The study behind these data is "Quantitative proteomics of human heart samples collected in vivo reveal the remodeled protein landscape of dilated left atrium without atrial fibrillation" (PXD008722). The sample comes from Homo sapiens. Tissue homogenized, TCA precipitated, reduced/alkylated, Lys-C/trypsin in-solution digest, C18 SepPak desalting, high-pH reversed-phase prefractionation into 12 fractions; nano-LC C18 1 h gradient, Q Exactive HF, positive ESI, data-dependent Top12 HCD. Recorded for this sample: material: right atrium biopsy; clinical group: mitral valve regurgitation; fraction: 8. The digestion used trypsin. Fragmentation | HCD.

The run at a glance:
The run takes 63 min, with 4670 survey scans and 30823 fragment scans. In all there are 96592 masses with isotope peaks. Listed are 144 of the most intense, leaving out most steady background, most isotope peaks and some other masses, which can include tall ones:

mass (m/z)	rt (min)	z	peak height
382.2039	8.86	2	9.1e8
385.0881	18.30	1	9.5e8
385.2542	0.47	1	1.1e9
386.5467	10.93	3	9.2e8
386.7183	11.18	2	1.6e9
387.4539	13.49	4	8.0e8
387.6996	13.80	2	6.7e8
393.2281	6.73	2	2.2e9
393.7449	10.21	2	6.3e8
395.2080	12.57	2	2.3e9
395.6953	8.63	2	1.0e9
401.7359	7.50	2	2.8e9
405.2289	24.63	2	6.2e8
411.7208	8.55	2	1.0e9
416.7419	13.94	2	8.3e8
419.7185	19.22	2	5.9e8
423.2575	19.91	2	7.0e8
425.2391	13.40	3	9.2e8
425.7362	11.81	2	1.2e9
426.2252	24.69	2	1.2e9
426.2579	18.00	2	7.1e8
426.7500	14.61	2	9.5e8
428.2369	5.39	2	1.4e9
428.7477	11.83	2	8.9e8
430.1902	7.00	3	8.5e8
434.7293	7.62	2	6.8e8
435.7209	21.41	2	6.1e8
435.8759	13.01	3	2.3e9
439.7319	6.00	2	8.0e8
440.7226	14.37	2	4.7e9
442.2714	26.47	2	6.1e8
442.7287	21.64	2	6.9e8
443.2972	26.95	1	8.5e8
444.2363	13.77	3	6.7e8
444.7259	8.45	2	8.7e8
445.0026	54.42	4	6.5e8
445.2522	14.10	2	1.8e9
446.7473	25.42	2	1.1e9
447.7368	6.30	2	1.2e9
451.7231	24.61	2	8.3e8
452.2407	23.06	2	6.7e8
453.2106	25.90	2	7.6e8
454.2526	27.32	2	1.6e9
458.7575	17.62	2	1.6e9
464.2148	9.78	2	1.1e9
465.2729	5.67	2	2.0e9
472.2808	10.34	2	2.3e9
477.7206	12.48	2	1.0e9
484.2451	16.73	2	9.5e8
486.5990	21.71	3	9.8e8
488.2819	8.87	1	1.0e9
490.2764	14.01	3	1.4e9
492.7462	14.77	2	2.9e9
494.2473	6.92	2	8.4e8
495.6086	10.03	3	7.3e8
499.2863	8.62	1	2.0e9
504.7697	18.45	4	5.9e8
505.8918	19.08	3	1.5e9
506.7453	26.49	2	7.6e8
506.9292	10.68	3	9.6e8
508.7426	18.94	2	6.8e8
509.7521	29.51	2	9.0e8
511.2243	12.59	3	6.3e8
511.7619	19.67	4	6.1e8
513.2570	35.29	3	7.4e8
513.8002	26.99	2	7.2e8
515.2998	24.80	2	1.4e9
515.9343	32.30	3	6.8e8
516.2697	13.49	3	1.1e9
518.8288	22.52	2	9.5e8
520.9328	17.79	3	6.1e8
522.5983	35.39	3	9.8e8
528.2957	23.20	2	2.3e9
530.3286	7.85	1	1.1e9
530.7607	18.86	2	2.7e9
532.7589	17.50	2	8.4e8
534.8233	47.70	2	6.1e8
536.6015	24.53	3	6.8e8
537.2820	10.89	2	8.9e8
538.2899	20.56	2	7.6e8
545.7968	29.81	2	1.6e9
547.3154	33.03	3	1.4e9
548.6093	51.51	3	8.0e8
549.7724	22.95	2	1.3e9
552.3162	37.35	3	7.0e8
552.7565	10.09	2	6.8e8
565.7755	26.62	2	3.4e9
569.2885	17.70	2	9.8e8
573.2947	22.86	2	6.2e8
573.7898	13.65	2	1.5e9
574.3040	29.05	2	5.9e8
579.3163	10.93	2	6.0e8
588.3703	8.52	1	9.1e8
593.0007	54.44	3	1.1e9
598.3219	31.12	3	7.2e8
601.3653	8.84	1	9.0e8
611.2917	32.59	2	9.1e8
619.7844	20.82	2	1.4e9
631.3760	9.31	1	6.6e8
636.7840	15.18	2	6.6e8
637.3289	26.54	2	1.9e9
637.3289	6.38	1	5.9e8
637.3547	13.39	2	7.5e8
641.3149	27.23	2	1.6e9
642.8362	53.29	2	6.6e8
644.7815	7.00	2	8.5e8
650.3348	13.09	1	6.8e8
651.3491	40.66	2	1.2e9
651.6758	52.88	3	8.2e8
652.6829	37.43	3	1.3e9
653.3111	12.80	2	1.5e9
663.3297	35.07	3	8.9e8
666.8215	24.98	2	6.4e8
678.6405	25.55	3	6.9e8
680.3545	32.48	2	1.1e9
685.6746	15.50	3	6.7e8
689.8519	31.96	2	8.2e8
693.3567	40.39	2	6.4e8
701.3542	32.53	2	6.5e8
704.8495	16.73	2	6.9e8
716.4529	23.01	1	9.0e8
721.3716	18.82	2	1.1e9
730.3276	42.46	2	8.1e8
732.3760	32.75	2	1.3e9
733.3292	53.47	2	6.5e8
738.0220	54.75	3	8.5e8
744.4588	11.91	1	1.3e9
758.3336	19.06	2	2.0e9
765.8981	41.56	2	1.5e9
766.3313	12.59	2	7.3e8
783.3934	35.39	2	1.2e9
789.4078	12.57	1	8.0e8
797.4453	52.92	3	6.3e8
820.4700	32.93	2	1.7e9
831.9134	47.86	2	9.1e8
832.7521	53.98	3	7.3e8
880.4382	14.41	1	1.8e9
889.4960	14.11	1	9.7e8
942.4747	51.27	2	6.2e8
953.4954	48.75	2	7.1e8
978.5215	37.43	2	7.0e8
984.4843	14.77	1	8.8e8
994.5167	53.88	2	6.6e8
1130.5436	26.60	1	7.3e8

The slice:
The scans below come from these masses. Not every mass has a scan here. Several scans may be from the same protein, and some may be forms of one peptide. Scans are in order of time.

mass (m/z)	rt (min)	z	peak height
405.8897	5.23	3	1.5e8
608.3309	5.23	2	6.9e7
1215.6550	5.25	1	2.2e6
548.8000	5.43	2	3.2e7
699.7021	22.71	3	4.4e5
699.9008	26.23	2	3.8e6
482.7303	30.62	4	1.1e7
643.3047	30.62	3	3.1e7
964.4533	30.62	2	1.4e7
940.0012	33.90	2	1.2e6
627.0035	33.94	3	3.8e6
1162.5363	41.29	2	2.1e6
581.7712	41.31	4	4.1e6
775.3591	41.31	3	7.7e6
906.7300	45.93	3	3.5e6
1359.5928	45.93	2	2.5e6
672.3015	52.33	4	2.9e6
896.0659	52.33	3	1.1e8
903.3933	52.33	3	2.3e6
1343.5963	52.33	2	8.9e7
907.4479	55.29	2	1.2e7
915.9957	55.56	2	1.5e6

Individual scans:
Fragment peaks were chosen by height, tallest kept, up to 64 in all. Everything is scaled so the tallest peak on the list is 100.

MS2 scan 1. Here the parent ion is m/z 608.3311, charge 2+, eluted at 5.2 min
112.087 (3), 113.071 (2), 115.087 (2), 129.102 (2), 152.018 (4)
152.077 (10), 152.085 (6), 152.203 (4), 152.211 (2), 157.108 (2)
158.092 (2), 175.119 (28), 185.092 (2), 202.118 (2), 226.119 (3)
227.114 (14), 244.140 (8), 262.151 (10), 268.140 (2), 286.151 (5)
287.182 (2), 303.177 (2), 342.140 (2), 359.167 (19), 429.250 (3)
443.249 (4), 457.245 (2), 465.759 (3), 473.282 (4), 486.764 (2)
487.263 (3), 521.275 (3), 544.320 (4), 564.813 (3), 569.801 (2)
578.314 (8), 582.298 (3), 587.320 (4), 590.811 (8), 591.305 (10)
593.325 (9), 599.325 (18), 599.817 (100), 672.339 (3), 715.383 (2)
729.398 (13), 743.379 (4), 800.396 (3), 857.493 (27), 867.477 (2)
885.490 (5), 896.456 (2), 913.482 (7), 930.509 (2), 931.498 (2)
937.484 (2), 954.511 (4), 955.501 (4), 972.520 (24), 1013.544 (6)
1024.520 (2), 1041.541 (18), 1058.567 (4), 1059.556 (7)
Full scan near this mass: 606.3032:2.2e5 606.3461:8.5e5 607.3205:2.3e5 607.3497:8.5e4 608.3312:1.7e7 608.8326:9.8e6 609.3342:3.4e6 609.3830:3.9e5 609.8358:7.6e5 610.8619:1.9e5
Match: SRDKGQAGLQR
P(correct): 0.99
Source protein: Complement C4-A (C4A, P0C0L4) (or a close relative)
Annotated peaks: {"175.119": "y1", "303.177": "y2", "473.282": "y4", "544.320": "y5", "729.398": "y7", "857.493": "y8", "429.250": "y8^2", "972.520": "y9", "486.764": "y9^2", "564.813": "y10^2", "244.140": "b2", "359.167": "b3", "487.263": "b4", "672.339": "b6", "743.379": "b7", "800.396": "b8", "913.482": "b9", "457.245": "b9^2", "1041.541": "b10", "521.275": "b10^2", "157.108": "y1-18", "158.092": "y1-17", "286.151": "y2-17", "954.511": "y9-18", "955.501": "y9-17", "227.114": "b2-17", "342.140": "b3-17", "896.456": "b9-17", "1024.520": "b10-17", "715.383": "a7", "885.490": "a9", "1013.544": "a10", "599.325": "precursor-18^2", "599.817": "precursor-17^2", "112.087": "immonium R-17"}

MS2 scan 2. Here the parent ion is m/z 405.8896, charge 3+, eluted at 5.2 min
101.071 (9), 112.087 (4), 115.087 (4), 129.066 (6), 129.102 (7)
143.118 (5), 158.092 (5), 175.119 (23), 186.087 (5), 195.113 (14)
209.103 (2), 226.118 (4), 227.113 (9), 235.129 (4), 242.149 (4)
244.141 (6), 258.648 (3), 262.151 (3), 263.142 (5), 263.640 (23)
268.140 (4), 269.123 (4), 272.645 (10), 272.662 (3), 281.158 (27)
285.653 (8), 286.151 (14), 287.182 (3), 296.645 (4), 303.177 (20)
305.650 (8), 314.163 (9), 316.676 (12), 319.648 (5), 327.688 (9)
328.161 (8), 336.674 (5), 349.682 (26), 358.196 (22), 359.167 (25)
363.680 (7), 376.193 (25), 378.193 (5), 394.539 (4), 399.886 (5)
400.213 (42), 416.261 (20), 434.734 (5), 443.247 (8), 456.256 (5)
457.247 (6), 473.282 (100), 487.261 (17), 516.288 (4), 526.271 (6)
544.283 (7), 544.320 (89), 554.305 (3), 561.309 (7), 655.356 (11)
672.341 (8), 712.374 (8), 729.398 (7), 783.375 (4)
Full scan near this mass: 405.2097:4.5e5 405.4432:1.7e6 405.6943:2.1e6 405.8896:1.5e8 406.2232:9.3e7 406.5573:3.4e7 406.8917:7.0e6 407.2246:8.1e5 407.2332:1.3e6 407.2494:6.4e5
Same neutral mass as scan 1, in a different charge state and at about the same time. Shared peaks include that scan's b4, b6, b9^2, y1, y2, y4, y5 and y7.
Match: SRDKGQAGLQR
P(correct): 0.99
Source protein: Complement C4-A (C4A, P0C0L4) (or a close relative)
Annotated peaks: {"175.119": "y1", "303.177": "y2", "416.261": "y3", "473.282": "y4", "544.320": "y5", "272.662": "y5^2", "729.398": "y7", "244.141": "b2", "359.167": "b3", "487.261": "b4", "544.283": "b5", "272.645": "b5^2", "672.341": "b6", "336.674": "b6^2", "457.247": "b9^2", "158.092": "y1-17", "286.151": "y2-17", "456.256": "y4-17", "655.356": "y6-17", "712.374": "y7-17", "227.113": "b2-17", "235.129": "b4-18^2", "526.271": "b5-18", "263.640": "b5-18^2", "328.161": "b6-17^2", "363.680": "b7-17^2", "783.375": "b8-17", "516.288": "a5", "399.886": "precursor-18^3", "400.213": "precursor-17^3", "129.066": "AG internal", "186.087": "GQ internal", "242.149": "LQ internal", "101.071": "immonium Q", "112.087": "immonium R-17"}

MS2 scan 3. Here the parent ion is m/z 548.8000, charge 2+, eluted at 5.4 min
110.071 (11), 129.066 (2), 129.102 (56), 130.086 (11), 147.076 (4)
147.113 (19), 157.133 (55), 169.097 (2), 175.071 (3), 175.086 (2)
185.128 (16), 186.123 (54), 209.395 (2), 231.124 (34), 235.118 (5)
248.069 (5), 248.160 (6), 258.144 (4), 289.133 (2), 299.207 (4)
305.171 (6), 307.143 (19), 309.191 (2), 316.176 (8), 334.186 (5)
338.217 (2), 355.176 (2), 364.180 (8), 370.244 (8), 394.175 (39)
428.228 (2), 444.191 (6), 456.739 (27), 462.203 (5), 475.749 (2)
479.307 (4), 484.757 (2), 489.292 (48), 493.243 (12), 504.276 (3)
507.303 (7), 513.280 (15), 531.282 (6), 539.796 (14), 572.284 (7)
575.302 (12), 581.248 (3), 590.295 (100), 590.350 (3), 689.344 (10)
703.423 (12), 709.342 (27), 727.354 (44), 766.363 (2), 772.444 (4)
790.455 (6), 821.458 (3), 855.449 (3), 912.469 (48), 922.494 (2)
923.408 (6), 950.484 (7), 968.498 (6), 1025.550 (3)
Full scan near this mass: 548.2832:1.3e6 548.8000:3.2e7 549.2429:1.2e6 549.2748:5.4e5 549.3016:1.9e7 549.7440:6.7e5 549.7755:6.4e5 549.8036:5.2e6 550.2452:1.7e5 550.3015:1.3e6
Match: ALGKHPVSC[+57.0215]K
P(correct): 0.99
Source protein: Hydroxyacyl-coenzyme A dehydrogenase, mitochondrial (HADH, Q16836)
Annotated peaks: {"147.113": "y1", "307.143": "y2", "394.175": "y3", "493.243": "y4", "590.295": "y5", "727.354": "y6", "364.180": "y6^2", "855.449": "y7", "428.228": "y7^2", "912.469": "y8", "456.739": "y8^2", "1025.550": "y9", "513.280": "y9^2", "185.128": "b2", "370.244": "b4", "507.303": "b5", "703.423": "b7", "790.455": "b8", "950.484": "b9", "475.749": "b9^2", "129.102": "y1-18", "130.086": "y1-17", "289.133": "y2-18", "572.284": "y5-18", "709.342": "y6-18", "355.176": "y6-18^2", "504.276": "y9-18^2", "489.292": "b5-18", "772.444": "b8-18", "157.133": "a2", "479.307": "a5", "922.494": "a9", "539.796": "precursor-18^2", "186.123": "GK internal", "235.118": "HP internal", "248.069": "SC[+57.0215] internal", "299.207": "LGK internal", "334.186": "HPV internal", "444.191": "PVSC[+57.0215] internal", "110.071": "immonium H"}

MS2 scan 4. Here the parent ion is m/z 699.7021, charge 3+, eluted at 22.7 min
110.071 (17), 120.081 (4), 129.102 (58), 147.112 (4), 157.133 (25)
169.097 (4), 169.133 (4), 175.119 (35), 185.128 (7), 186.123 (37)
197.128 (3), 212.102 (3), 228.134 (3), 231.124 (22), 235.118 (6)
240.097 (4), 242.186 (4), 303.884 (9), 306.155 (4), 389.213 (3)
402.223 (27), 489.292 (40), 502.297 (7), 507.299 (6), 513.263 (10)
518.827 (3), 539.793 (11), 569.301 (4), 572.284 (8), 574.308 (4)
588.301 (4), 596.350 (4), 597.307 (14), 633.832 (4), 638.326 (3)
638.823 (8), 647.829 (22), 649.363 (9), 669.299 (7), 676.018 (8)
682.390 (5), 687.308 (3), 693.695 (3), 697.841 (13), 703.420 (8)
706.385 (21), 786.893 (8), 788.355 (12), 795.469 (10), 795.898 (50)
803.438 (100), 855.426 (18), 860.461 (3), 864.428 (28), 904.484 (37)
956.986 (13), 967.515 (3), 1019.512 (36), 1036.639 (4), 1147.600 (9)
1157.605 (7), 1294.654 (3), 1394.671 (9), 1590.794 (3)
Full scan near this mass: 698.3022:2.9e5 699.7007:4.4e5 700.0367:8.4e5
Relative to scan 3, this peptide measures about 1000.50 Da heavier. The peaks in common include scan 3's b2, b5 and b7. Moved by the same mass, divided by the ion's charge: scan 3's y1 to 1147.600 (y10 here), y3 to 1394.671 (y12 here), y5 to 1590.794 (y14 here), y6^2 to 864.428 (y15^2 here), y8^2 to 956.986 (y17^2 here).
Match: ALGKHPVSC[+57.0215]KDTPGFIVN[+0.9840]R
P(correct): 0.98
Source protein: Hydroxyacyl-coenzyme A dehydrogenase, mitochondrial (HADH, Q16836)
Annotated peaks: {"175.119": "y1", "389.213": "y3", "502.297": "y4", "649.363": "y5", "706.385": "y6", "803.438": "y7", "402.223": "y7^2", "904.484": "y8", "1019.512": "y9", "1147.600": "y10", "574.308": "y10^2", "1394.671": "y12", "697.841": "y12^2", "1590.794": "y14", "795.898": "y14^2", "864.428": "y15^2", "956.986": "y17^2", "638.326": "y17^3", "676.018": "y18^3", "185.128": "b2", "507.299": "b5", "703.420": "b7", "539.793": "b10^2", "597.307": "b11^2", "1294.654": "b12", "647.829": "b12^2", "786.893": "y14-18^2", "855.426": "y15-18^2", "489.292": "b5-18", "588.301": "b11-18^2", "638.823": "b12-18^2", "157.133": "a2", "693.695": "precursor-18^3", "169.133": "PV-28 internal", "186.123": "GK internal", "197.128": "PV internal", "235.118": "HP internal", "572.284": "PVSC[+57.0215]K internal", "687.308": "PVSC[+57.0215]KD internal", "110.071": "immonium H", "120.081": "immonium F"}

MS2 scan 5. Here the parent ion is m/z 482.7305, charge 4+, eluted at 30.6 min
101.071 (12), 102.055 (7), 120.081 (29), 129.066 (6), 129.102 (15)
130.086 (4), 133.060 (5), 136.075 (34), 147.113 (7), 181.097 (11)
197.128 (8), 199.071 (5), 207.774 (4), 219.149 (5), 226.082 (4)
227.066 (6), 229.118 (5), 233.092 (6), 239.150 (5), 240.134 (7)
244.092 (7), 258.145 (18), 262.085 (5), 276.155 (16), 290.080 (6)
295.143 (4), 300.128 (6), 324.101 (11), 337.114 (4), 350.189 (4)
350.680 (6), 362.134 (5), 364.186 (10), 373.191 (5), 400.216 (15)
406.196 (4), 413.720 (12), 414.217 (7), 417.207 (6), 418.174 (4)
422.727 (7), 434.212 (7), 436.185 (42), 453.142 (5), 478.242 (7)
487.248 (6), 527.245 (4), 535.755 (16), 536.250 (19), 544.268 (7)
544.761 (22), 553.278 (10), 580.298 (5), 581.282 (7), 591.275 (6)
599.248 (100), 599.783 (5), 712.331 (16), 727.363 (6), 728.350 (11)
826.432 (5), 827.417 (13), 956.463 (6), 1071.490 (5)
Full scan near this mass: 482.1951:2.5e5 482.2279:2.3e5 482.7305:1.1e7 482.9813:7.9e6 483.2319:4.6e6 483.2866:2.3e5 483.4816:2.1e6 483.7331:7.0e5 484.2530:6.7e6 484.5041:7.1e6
Match: QKGHFFVEDQIYC[+57.0215]EK
P(correct): 0.99
Source protein: PDZ and LIM domain protein 1 (PDLIM1, O00151)
Annotated peaks: {"147.113": "y1", "276.155": "y2", "436.185": "y3", "599.248": "y4", "300.128": "y4^2", "712.331": "y5", "373.191": "b6^2", "422.727": "b7^2", "487.248": "b8^2", "544.761": "b9^2", "406.196": "b10^3", "129.102": "y1-18", "130.086": "y1-17", "258.145": "y2-18", "418.174": "y3-18", "239.150": "b2-18", "240.134": "b2-17", "120.081": "b2-18^2", "434.212": "b4-17", "580.298": "b5-18", "581.282": "b5-17", "727.363": "b6-18", "728.350": "b6-17", "364.186": "b6-18^2", "826.432": "b7-18", "827.417": "b7-17", "413.720": "b7-18^2", "414.217": "b7-17^2", "956.463": "b8-17", "478.242": "b8-18^2", "1071.490": "b9-17", "535.755": "b9-18^2", "536.250": "b9-17^2", "599.783": "b10-18^2", "101.071": "a1", "229.118": "VE internal", "244.092": "DQ internal", "262.085": "C[+57.0215]E-28 internal", "290.080": "C[+57.0215]E internal", "295.143": "FF internal", "324.101": "YC[+57.0215] internal", "453.142": "YC[+57.0215]E internal", "102.055": "immonium E", "136.075": "immonium Y"}

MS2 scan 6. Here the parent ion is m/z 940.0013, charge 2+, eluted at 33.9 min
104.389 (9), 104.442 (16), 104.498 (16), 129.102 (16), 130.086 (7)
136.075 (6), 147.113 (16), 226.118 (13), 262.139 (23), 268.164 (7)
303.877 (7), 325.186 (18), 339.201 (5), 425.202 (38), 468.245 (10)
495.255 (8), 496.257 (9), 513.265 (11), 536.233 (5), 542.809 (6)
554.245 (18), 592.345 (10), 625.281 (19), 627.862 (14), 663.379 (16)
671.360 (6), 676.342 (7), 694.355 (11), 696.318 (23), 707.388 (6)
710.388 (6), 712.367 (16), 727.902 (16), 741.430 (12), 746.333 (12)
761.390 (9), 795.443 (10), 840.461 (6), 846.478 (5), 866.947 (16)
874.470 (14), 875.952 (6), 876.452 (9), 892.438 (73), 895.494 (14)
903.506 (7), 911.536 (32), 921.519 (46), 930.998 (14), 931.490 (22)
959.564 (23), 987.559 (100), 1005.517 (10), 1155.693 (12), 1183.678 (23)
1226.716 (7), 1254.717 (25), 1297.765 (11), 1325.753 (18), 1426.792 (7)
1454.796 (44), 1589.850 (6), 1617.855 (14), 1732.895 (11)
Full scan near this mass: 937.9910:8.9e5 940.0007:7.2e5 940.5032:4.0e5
Match: KFAREEIIPVAAEYDK
P(correct): 0.99
Source protein: Medium-chain specific acyl-CoA dehydrogenase, mitochondrial (ACADM, P11310)
Annotated peaks: {"147.113": "y1", "262.139": "y2", "425.202": "y3", "554.245": "y4", "625.281": "y5", "696.318": "y6", "892.438": "y8", "1005.517": "y9", "875.952": "y15^2", "761.390": "b6", "874.470": "b7", "987.559": "b8", "542.809": "b9^2", "1183.678": "b10", "592.345": "b10^2", "1254.717": "b11", "627.862": "b11^2", "1325.753": "b12", "663.379": "b12^2", "1454.796": "b13", "727.902": "b13^2", "1617.855": "b14", "1732.895": "b15", "866.947": "b15^2", "129.102": "y1-18", "130.086": "y1-17", "536.233": "y4-18", "846.478": "a7", "959.564": "a8", "1226.716": "a11", "1297.765": "a12", "1426.792": "a13", "930.998": "precursor-18^2", "931.490": "precursor-17^2", "268.164": "PVA internal", "339.201": "PVAA internal", "468.245": "PVAAE internal", "136.075": "immonium Y", "876.452": "y15^2 isotope"}

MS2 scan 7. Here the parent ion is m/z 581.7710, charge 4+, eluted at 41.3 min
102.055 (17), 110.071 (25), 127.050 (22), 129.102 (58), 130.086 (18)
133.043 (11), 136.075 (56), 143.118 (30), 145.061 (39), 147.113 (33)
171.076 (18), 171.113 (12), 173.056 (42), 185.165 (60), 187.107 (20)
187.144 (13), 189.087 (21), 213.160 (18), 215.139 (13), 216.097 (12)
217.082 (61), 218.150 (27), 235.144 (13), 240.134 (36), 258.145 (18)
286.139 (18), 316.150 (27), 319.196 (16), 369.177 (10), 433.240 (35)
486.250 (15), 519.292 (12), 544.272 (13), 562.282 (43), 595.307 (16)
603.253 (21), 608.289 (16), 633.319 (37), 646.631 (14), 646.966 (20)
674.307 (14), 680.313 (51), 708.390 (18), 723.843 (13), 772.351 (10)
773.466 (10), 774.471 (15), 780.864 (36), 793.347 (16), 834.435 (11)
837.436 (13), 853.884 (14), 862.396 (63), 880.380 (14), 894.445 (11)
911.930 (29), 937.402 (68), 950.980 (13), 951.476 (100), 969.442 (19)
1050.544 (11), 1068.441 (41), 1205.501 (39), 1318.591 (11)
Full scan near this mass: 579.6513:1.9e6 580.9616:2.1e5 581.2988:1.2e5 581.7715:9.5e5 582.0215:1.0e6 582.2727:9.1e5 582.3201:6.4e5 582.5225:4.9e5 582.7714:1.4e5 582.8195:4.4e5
Match: DGLTDVYNKIHMGSC[+57.0215]AENTAK
P(correct): 0.99
Source protein: Acetyl-CoA acetyltransferase, mitochondrial (ACAT1, P24752)
Annotated peaks: {"147.113": "y1", "218.150": "y2", "319.196": "y3", "433.240": "y4", "562.282": "y5", "633.319": "y6", "793.347": "y7", "880.380": "y8", "937.402": "y9", "1068.441": "y10", "1205.501": "y11", "603.253": "y11^2", "1318.591": "y12", "723.843": "y13^2", "780.864": "y14^2", "862.396": "y15^2", "911.930": "y16^2", "608.289": "y16^3", "969.442": "y17^2", "646.631": "y17^3", "680.313": "y18^3", "173.056": "b2", "286.139": "b3", "129.102": "y1-18", "130.086": "y1-17", "544.272": "y5-18", "772.351": "y14-17^2", "853.884": "y15-17^2", "369.177": "b4-18", "145.061": "a2", "258.145": "a3", "143.118": "GL-28 internal", "171.113": "GL internal", "187.144": "LT-28 internal", "189.087": "TD-28 internal", "215.139": "LT internal", "216.097": "NT internal", "217.082": "TD internal", "316.150": "TDV internal", "519.292": "YNKI internal", "102.055": "immonium E", "110.071": "immonium H", "133.043": "immonium C(cam)", "136.075": "immonium Y", "646.966": "y17^3 isotope"}

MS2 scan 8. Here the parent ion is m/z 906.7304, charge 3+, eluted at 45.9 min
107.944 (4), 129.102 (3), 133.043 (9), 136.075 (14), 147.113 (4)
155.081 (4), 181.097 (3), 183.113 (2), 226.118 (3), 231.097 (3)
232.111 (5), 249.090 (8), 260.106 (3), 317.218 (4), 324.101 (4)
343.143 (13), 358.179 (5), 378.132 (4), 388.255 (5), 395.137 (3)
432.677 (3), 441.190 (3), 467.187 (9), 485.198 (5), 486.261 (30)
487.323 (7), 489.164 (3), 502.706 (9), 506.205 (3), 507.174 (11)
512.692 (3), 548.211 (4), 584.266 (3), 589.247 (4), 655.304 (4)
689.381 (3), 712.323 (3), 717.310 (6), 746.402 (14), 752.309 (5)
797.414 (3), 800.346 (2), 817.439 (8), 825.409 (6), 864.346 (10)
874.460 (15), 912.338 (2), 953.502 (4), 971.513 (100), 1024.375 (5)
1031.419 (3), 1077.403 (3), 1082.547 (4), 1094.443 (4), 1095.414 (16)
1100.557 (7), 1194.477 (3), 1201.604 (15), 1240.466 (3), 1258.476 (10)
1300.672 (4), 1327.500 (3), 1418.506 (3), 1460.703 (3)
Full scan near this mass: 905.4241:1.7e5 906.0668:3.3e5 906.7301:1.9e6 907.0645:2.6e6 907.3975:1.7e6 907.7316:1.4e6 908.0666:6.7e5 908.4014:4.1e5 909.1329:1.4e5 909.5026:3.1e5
Match: M[+15.9949]TEEPLM[+15.9949]C[+57.0215]AYC[+57.0215]VTEPGAGSDVAGIK
P(correct): 0.99
Source protein: Medium-chain specific acyl-CoA dehydrogenase, mitochondrial (ACADM, P11310)
Annotated peaks: {"147.113": "y1", "317.218": "y3", "388.255": "y4", "487.323": "y5", "689.381": "y7", "746.402": "y8", "817.439": "y9", "874.460": "y10", "971.513": "y11", "486.261": "y11^2", "1100.557": "y12", "1201.604": "y13", "1300.672": "y14", "1460.703": "y15", "249.090": "b2", "378.132": "b3", "507.174": "b4", "717.310": "b6", "864.346": "b7", "1024.375": "b8", "1095.414": "b9", "1258.476": "b10", "1418.506": "b11", "129.102": "y1-18", "953.502": "y11-18", "1082.547": "y12-18", "489.164": "b4-18", "800.346": "b7-64", "1031.419": "b9-64", "1077.403": "b9-18", "1194.477": "b10-64", "1240.466": "b10-18", "155.081": "PG internal", "226.118": "PGA internal", "231.097": "TE internal", "232.111": "C[+57.0215]V-28 internal", "260.106": "C[+57.0215]V internal", "324.101": "YC[+57.0215] internal", "358.179": "PLM[+15.9949] internal", "395.137": "C[+57.0215]AY internal", "485.198": "PGAGSD internal", "589.247": "PLM[+15.9949]C[+57.0215]A internal", "752.309": "PLM[+15.9949]C[+57.0215]AY internal", "133.043": "immonium C(cam)", "136.075": "immonium Y"}

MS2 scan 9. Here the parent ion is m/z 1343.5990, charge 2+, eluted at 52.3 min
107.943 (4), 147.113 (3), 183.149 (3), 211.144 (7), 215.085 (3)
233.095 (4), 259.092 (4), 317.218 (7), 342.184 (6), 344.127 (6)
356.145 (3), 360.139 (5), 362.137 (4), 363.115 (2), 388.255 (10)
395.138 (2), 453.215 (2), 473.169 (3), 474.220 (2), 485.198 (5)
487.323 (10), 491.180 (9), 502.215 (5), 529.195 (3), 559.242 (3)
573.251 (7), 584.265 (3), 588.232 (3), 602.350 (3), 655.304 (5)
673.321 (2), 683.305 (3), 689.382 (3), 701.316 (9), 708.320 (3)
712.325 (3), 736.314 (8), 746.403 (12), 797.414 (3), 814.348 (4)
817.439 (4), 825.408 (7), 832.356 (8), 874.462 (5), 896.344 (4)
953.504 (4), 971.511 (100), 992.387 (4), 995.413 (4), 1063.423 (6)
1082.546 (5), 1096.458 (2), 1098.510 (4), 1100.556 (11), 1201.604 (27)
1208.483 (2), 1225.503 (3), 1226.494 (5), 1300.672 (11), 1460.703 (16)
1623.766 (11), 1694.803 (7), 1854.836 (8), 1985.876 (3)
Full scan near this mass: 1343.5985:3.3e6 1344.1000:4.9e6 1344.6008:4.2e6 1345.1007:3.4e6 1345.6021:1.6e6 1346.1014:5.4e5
Against scan 8, this peptide measures about 31.99 Da lighter. The peaks in common include scan 8's y8, y9, y10, y11, y12, y13, y14 and y15. Shifted by that mass: scan 8's b7 to 832.356, b8 to 992.387, b9 to 1063.423, b10 to 1226.494.
Match: MTEEPLMC[+57.0215]AYC[+57.0215]VTEPGAGSDVAGIK
P(correct): 0.99
Source protein: Medium-chain specific acyl-CoA dehydrogenase, mitochondrial (ACADM, P11310)
Annotated peaks: {"147.113": "y1", "317.218": "y3", "388.255": "y4", "487.323": "y5", "602.350": "y6", "689.382": "y7", "746.403": "y8", "817.439": "y9", "874.462": "y10", "971.511": "y11", "1100.556": "y12", "1201.604": "y13", "1300.672": "y14", "1460.703": "y15", "1623.766": "y16", "1694.803": "y17", "1854.836": "y18", "1985.876": "y19", "1098.510": "y21^2", "233.095": "b2", "362.137": "b3", "491.180": "b4", "588.232": "b5", "701.316": "b6", "832.356": "b7", "992.387": "b8", "1063.423": "b9", "1226.494": "b10", "953.504": "y11-18", "1082.546": "y12-18", "215.085": "b2-18", "344.127": "b3-18", "473.169": "b4-18", "683.305": "b6-18", "814.348": "b7-18", "1208.483": "b10-18", "673.321": "a6", "183.149": "PL-28 internal", "211.144": "PL internal", "259.092": "EE internal", "342.184": "PLM internal", "356.145": "EEP internal", "360.139": "TEE internal", "363.115": "MC[+57.0215]A internal", "395.138": "C[+57.0215]AY internal", "485.198": "PGAGSD internal", "502.215": "PLMC[+57.0215] internal", "573.251": "PLMC[+57.0215]A internal", "736.314": "PLMC[+57.0215]AY internal"}

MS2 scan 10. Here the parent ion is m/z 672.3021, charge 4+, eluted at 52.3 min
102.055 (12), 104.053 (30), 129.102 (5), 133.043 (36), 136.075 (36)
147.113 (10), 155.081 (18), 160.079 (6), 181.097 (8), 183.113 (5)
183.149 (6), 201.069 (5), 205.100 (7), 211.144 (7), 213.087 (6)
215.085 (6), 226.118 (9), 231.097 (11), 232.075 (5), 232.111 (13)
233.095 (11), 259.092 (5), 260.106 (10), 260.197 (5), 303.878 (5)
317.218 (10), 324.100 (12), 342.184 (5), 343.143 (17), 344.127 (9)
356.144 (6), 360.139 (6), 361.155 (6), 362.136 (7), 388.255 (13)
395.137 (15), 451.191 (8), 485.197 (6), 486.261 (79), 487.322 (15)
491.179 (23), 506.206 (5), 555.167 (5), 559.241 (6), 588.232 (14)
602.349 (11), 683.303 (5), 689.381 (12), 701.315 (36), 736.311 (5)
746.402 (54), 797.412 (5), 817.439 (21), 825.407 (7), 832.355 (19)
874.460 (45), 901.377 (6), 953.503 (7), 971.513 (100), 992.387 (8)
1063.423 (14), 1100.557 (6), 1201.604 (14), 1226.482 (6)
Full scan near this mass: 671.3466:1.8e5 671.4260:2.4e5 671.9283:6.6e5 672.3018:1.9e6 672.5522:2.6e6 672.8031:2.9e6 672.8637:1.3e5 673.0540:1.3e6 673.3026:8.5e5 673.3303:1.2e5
Same neutral mass as scan 9, at another charge and at about the same time. The peaks in common include that scan's y6, y7, y8, y9, y10, y11, y12 and y13.
Match: MTEEPLMC[+57.0215]AYC[+57.0215]VTEPGAGSDVAGIK
P(correct): 0.99
Source protein: Medium-chain specific acyl-CoA dehydrogenase, mitochondrial (ACADM, P11310)
Annotated peaks: {"147.113": "y1", "260.197": "y2", "317.218": "y3", "388.255": "y4", "487.322": "y5", "602.349": "y6", "689.381": "y7", "746.402": "y8", "817.439": "y9", "874.460": "y10", "971.513": "y11", "486.261": "y11^2", "1100.557": "y12", "1201.604": "y13", "233.095": "b2", "362.136": "b3", "491.179": "b4", "588.232": "b5", "701.315": "b6", "832.355": "b7", "992.387": "b8", "1063.423": "b9", "1226.482": "b10", "129.102": "y1-18", "953.503": "y11-18", "215.085": "b2-18", "344.127": "b3-18", "683.303": "b6-18", "205.100": "a2", "155.081": "PG internal", "183.149": "PL-28 internal", "211.144": "PL internal", "213.087": "TE-18 internal", "226.118": "PGA internal", "231.097": "TE internal", "232.075": "C[+57.0215]A internal", "232.111": "C[+57.0215]V-28 internal", "259.092": "EE internal", "260.106": "C[+57.0215]V internal", "324.100": "YC[+57.0215] internal", "342.184": "PLM internal", "343.143": "C[+57.0215]VT-18 internal", "356.144": "EEP internal", "360.139": "TEE internal", "361.155": "C[+57.0215]VT internal", "395.137": "C[+57.0215]AY internal", "485.197": "PGAGSD internal", "555.167": "C[+57.0215]AYC[+57.0215] internal", "736.311": "PLMC[+57.0215]AY internal", "102.055": "immonium E", "104.053": "immonium M", "133.043": "immonium C(cam)", "136.075": "immonium Y"}

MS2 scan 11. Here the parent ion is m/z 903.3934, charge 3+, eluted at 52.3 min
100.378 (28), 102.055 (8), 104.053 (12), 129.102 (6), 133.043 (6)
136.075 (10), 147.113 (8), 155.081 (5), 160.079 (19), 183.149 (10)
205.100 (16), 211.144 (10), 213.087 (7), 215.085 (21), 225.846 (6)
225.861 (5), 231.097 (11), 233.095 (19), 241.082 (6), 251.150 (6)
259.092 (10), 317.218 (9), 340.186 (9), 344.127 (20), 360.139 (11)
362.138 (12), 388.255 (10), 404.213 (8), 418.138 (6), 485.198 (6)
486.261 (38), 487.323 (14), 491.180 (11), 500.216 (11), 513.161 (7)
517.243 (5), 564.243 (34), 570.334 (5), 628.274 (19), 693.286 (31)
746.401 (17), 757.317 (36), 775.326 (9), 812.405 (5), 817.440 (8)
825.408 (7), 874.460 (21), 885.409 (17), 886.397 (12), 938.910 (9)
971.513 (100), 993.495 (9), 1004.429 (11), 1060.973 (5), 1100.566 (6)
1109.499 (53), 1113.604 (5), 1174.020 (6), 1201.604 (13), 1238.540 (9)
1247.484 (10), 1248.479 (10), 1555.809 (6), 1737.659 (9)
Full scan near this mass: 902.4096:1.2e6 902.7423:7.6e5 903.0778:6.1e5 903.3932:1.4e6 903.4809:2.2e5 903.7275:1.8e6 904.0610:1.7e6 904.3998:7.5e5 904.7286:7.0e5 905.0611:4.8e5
Match: not identified

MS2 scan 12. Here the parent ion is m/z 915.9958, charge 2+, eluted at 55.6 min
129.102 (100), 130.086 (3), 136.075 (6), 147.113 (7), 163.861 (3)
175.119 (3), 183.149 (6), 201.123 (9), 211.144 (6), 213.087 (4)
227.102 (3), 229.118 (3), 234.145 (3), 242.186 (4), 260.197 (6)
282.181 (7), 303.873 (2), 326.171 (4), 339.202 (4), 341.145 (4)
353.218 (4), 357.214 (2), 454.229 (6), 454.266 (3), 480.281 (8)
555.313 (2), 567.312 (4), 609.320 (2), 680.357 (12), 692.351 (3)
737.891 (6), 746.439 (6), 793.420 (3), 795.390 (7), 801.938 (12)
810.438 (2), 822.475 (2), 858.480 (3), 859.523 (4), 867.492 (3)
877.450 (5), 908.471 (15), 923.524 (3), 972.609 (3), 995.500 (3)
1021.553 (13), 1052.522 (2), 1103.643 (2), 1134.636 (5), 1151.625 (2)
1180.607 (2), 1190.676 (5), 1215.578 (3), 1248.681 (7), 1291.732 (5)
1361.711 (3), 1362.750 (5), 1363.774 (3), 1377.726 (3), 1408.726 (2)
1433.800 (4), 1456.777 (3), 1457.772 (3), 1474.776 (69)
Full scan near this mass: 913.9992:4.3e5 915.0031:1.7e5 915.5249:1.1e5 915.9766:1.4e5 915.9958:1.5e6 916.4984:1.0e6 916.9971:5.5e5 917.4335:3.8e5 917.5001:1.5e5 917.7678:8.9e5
Match: DLKPENLILDAEGYLK
P(correct): 0.99
Source protein: cGMP-dependent protein kinase 2 (PRKG2, Q13237)
Annotated peaks: {"147.113": "y1", "260.197": "y2", "480.281": "y4", "609.320": "y5", "680.357": "y6", "795.390": "y7", "908.471": "y8", "1021.553": "y9", "1134.636": "y10", "1248.681": "y11", "1377.726": "y12", "1474.776": "y13", "737.891": "y13^2", "801.938": "y14^2", "858.480": "y15^2", "229.118": "b2", "357.214": "b3", "454.266": "b4", "810.438": "b7", "923.524": "b8", "1151.625": "b10", "1408.726": "b13", "129.102": "y1-18", "130.086": "y1-17", "242.186": "y2-18", "1456.777": "y13-18", "339.202": "b3-18", "567.312": "b10-18^2", "201.123": "a2", "227.102": "PE internal", "341.145": "PEN internal", "454.229": "PENL internal", "136.075": "immonium Y", "1457.772": "y13-18 isotope"}

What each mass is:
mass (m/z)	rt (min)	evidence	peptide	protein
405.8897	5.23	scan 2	SRDKGQAGLQR	C4A (or a close relative)
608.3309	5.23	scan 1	SRDKGQAGLQR	C4A (or a close relative)
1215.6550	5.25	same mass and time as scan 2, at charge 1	SRDKGQAGLQR	C4A (or a close relative)
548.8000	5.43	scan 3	ALGKHPVSC[+57.0215]K	HADH
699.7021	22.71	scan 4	ALGKHPVSC[+57.0215]KDTPGFIVN[+0.9840]R	HADH
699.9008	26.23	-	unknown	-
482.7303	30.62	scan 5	QKGHFFVEDQIYC[+57.0215]EK	PDLIM1
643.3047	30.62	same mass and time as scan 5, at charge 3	QKGHFFVEDQIYC[+57.0215]EK	PDLIM1
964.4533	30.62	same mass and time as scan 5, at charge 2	QKGHFFVEDQIYC[+57.0215]EK	PDLIM1
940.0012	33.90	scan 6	KFAREEIIPVAAEYDK	ACADM
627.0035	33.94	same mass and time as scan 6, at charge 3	KFAREEIIPVAAEYDK	ACADM
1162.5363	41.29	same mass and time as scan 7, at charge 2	DGLTDVYNKIHMGSC[+57.0215]AENTAK	ACAT1
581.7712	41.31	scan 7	DGLTDVYNKIHMGSC[+57.0215]AENTAK	ACAT1
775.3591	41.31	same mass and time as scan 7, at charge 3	DGLTDVYNKIHMGSC[+57.0215]AENTAK	ACAT1
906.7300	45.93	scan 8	M[+15.9949]TEEPLM[+15.9949]C[+57.0215]AYC[+57.0215]VTEPGAGSDVAGIK	ACADM
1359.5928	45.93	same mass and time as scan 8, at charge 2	M[+15.9949]TEEPLM[+15.9949]C[+57.0215]AYC[+57.0215]VTEPGAGSDVAGIK	ACADM
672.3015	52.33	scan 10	MTEEPLMC[+57.0215]AYC[+57.0215]VTEPGAGSDVAGIK	ACADM
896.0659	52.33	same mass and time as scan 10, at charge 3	MTEEPLMC[+57.0215]AYC[+57.0215]VTEPGAGSDVAGIK	ACADM
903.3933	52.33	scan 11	unknown	-
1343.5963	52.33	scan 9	MTEEPLMC[+57.0215]AYC[+57.0215]VTEPGAGSDVAGIK	ACADM
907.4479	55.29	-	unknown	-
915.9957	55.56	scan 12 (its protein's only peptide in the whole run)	DLKPENLILDAEGYLK	PRKG2 (rests on one peptide)

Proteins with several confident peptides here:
- Scans 3 and 4: 2 peptides of Hydroxyacyl-coenzyme A dehydrogenase, mitochondrial (HADH, Q16836). These scans cover residues 203-221 of its 314 residues.
- Scans 6, 8, 9 and 10: 2 peptides of Medium-chain specific acyl-CoA dehydrogenase, mitochondrial (ACADM, P11310). These scans cover residues 54-69 and 149-173 of its 421 residues.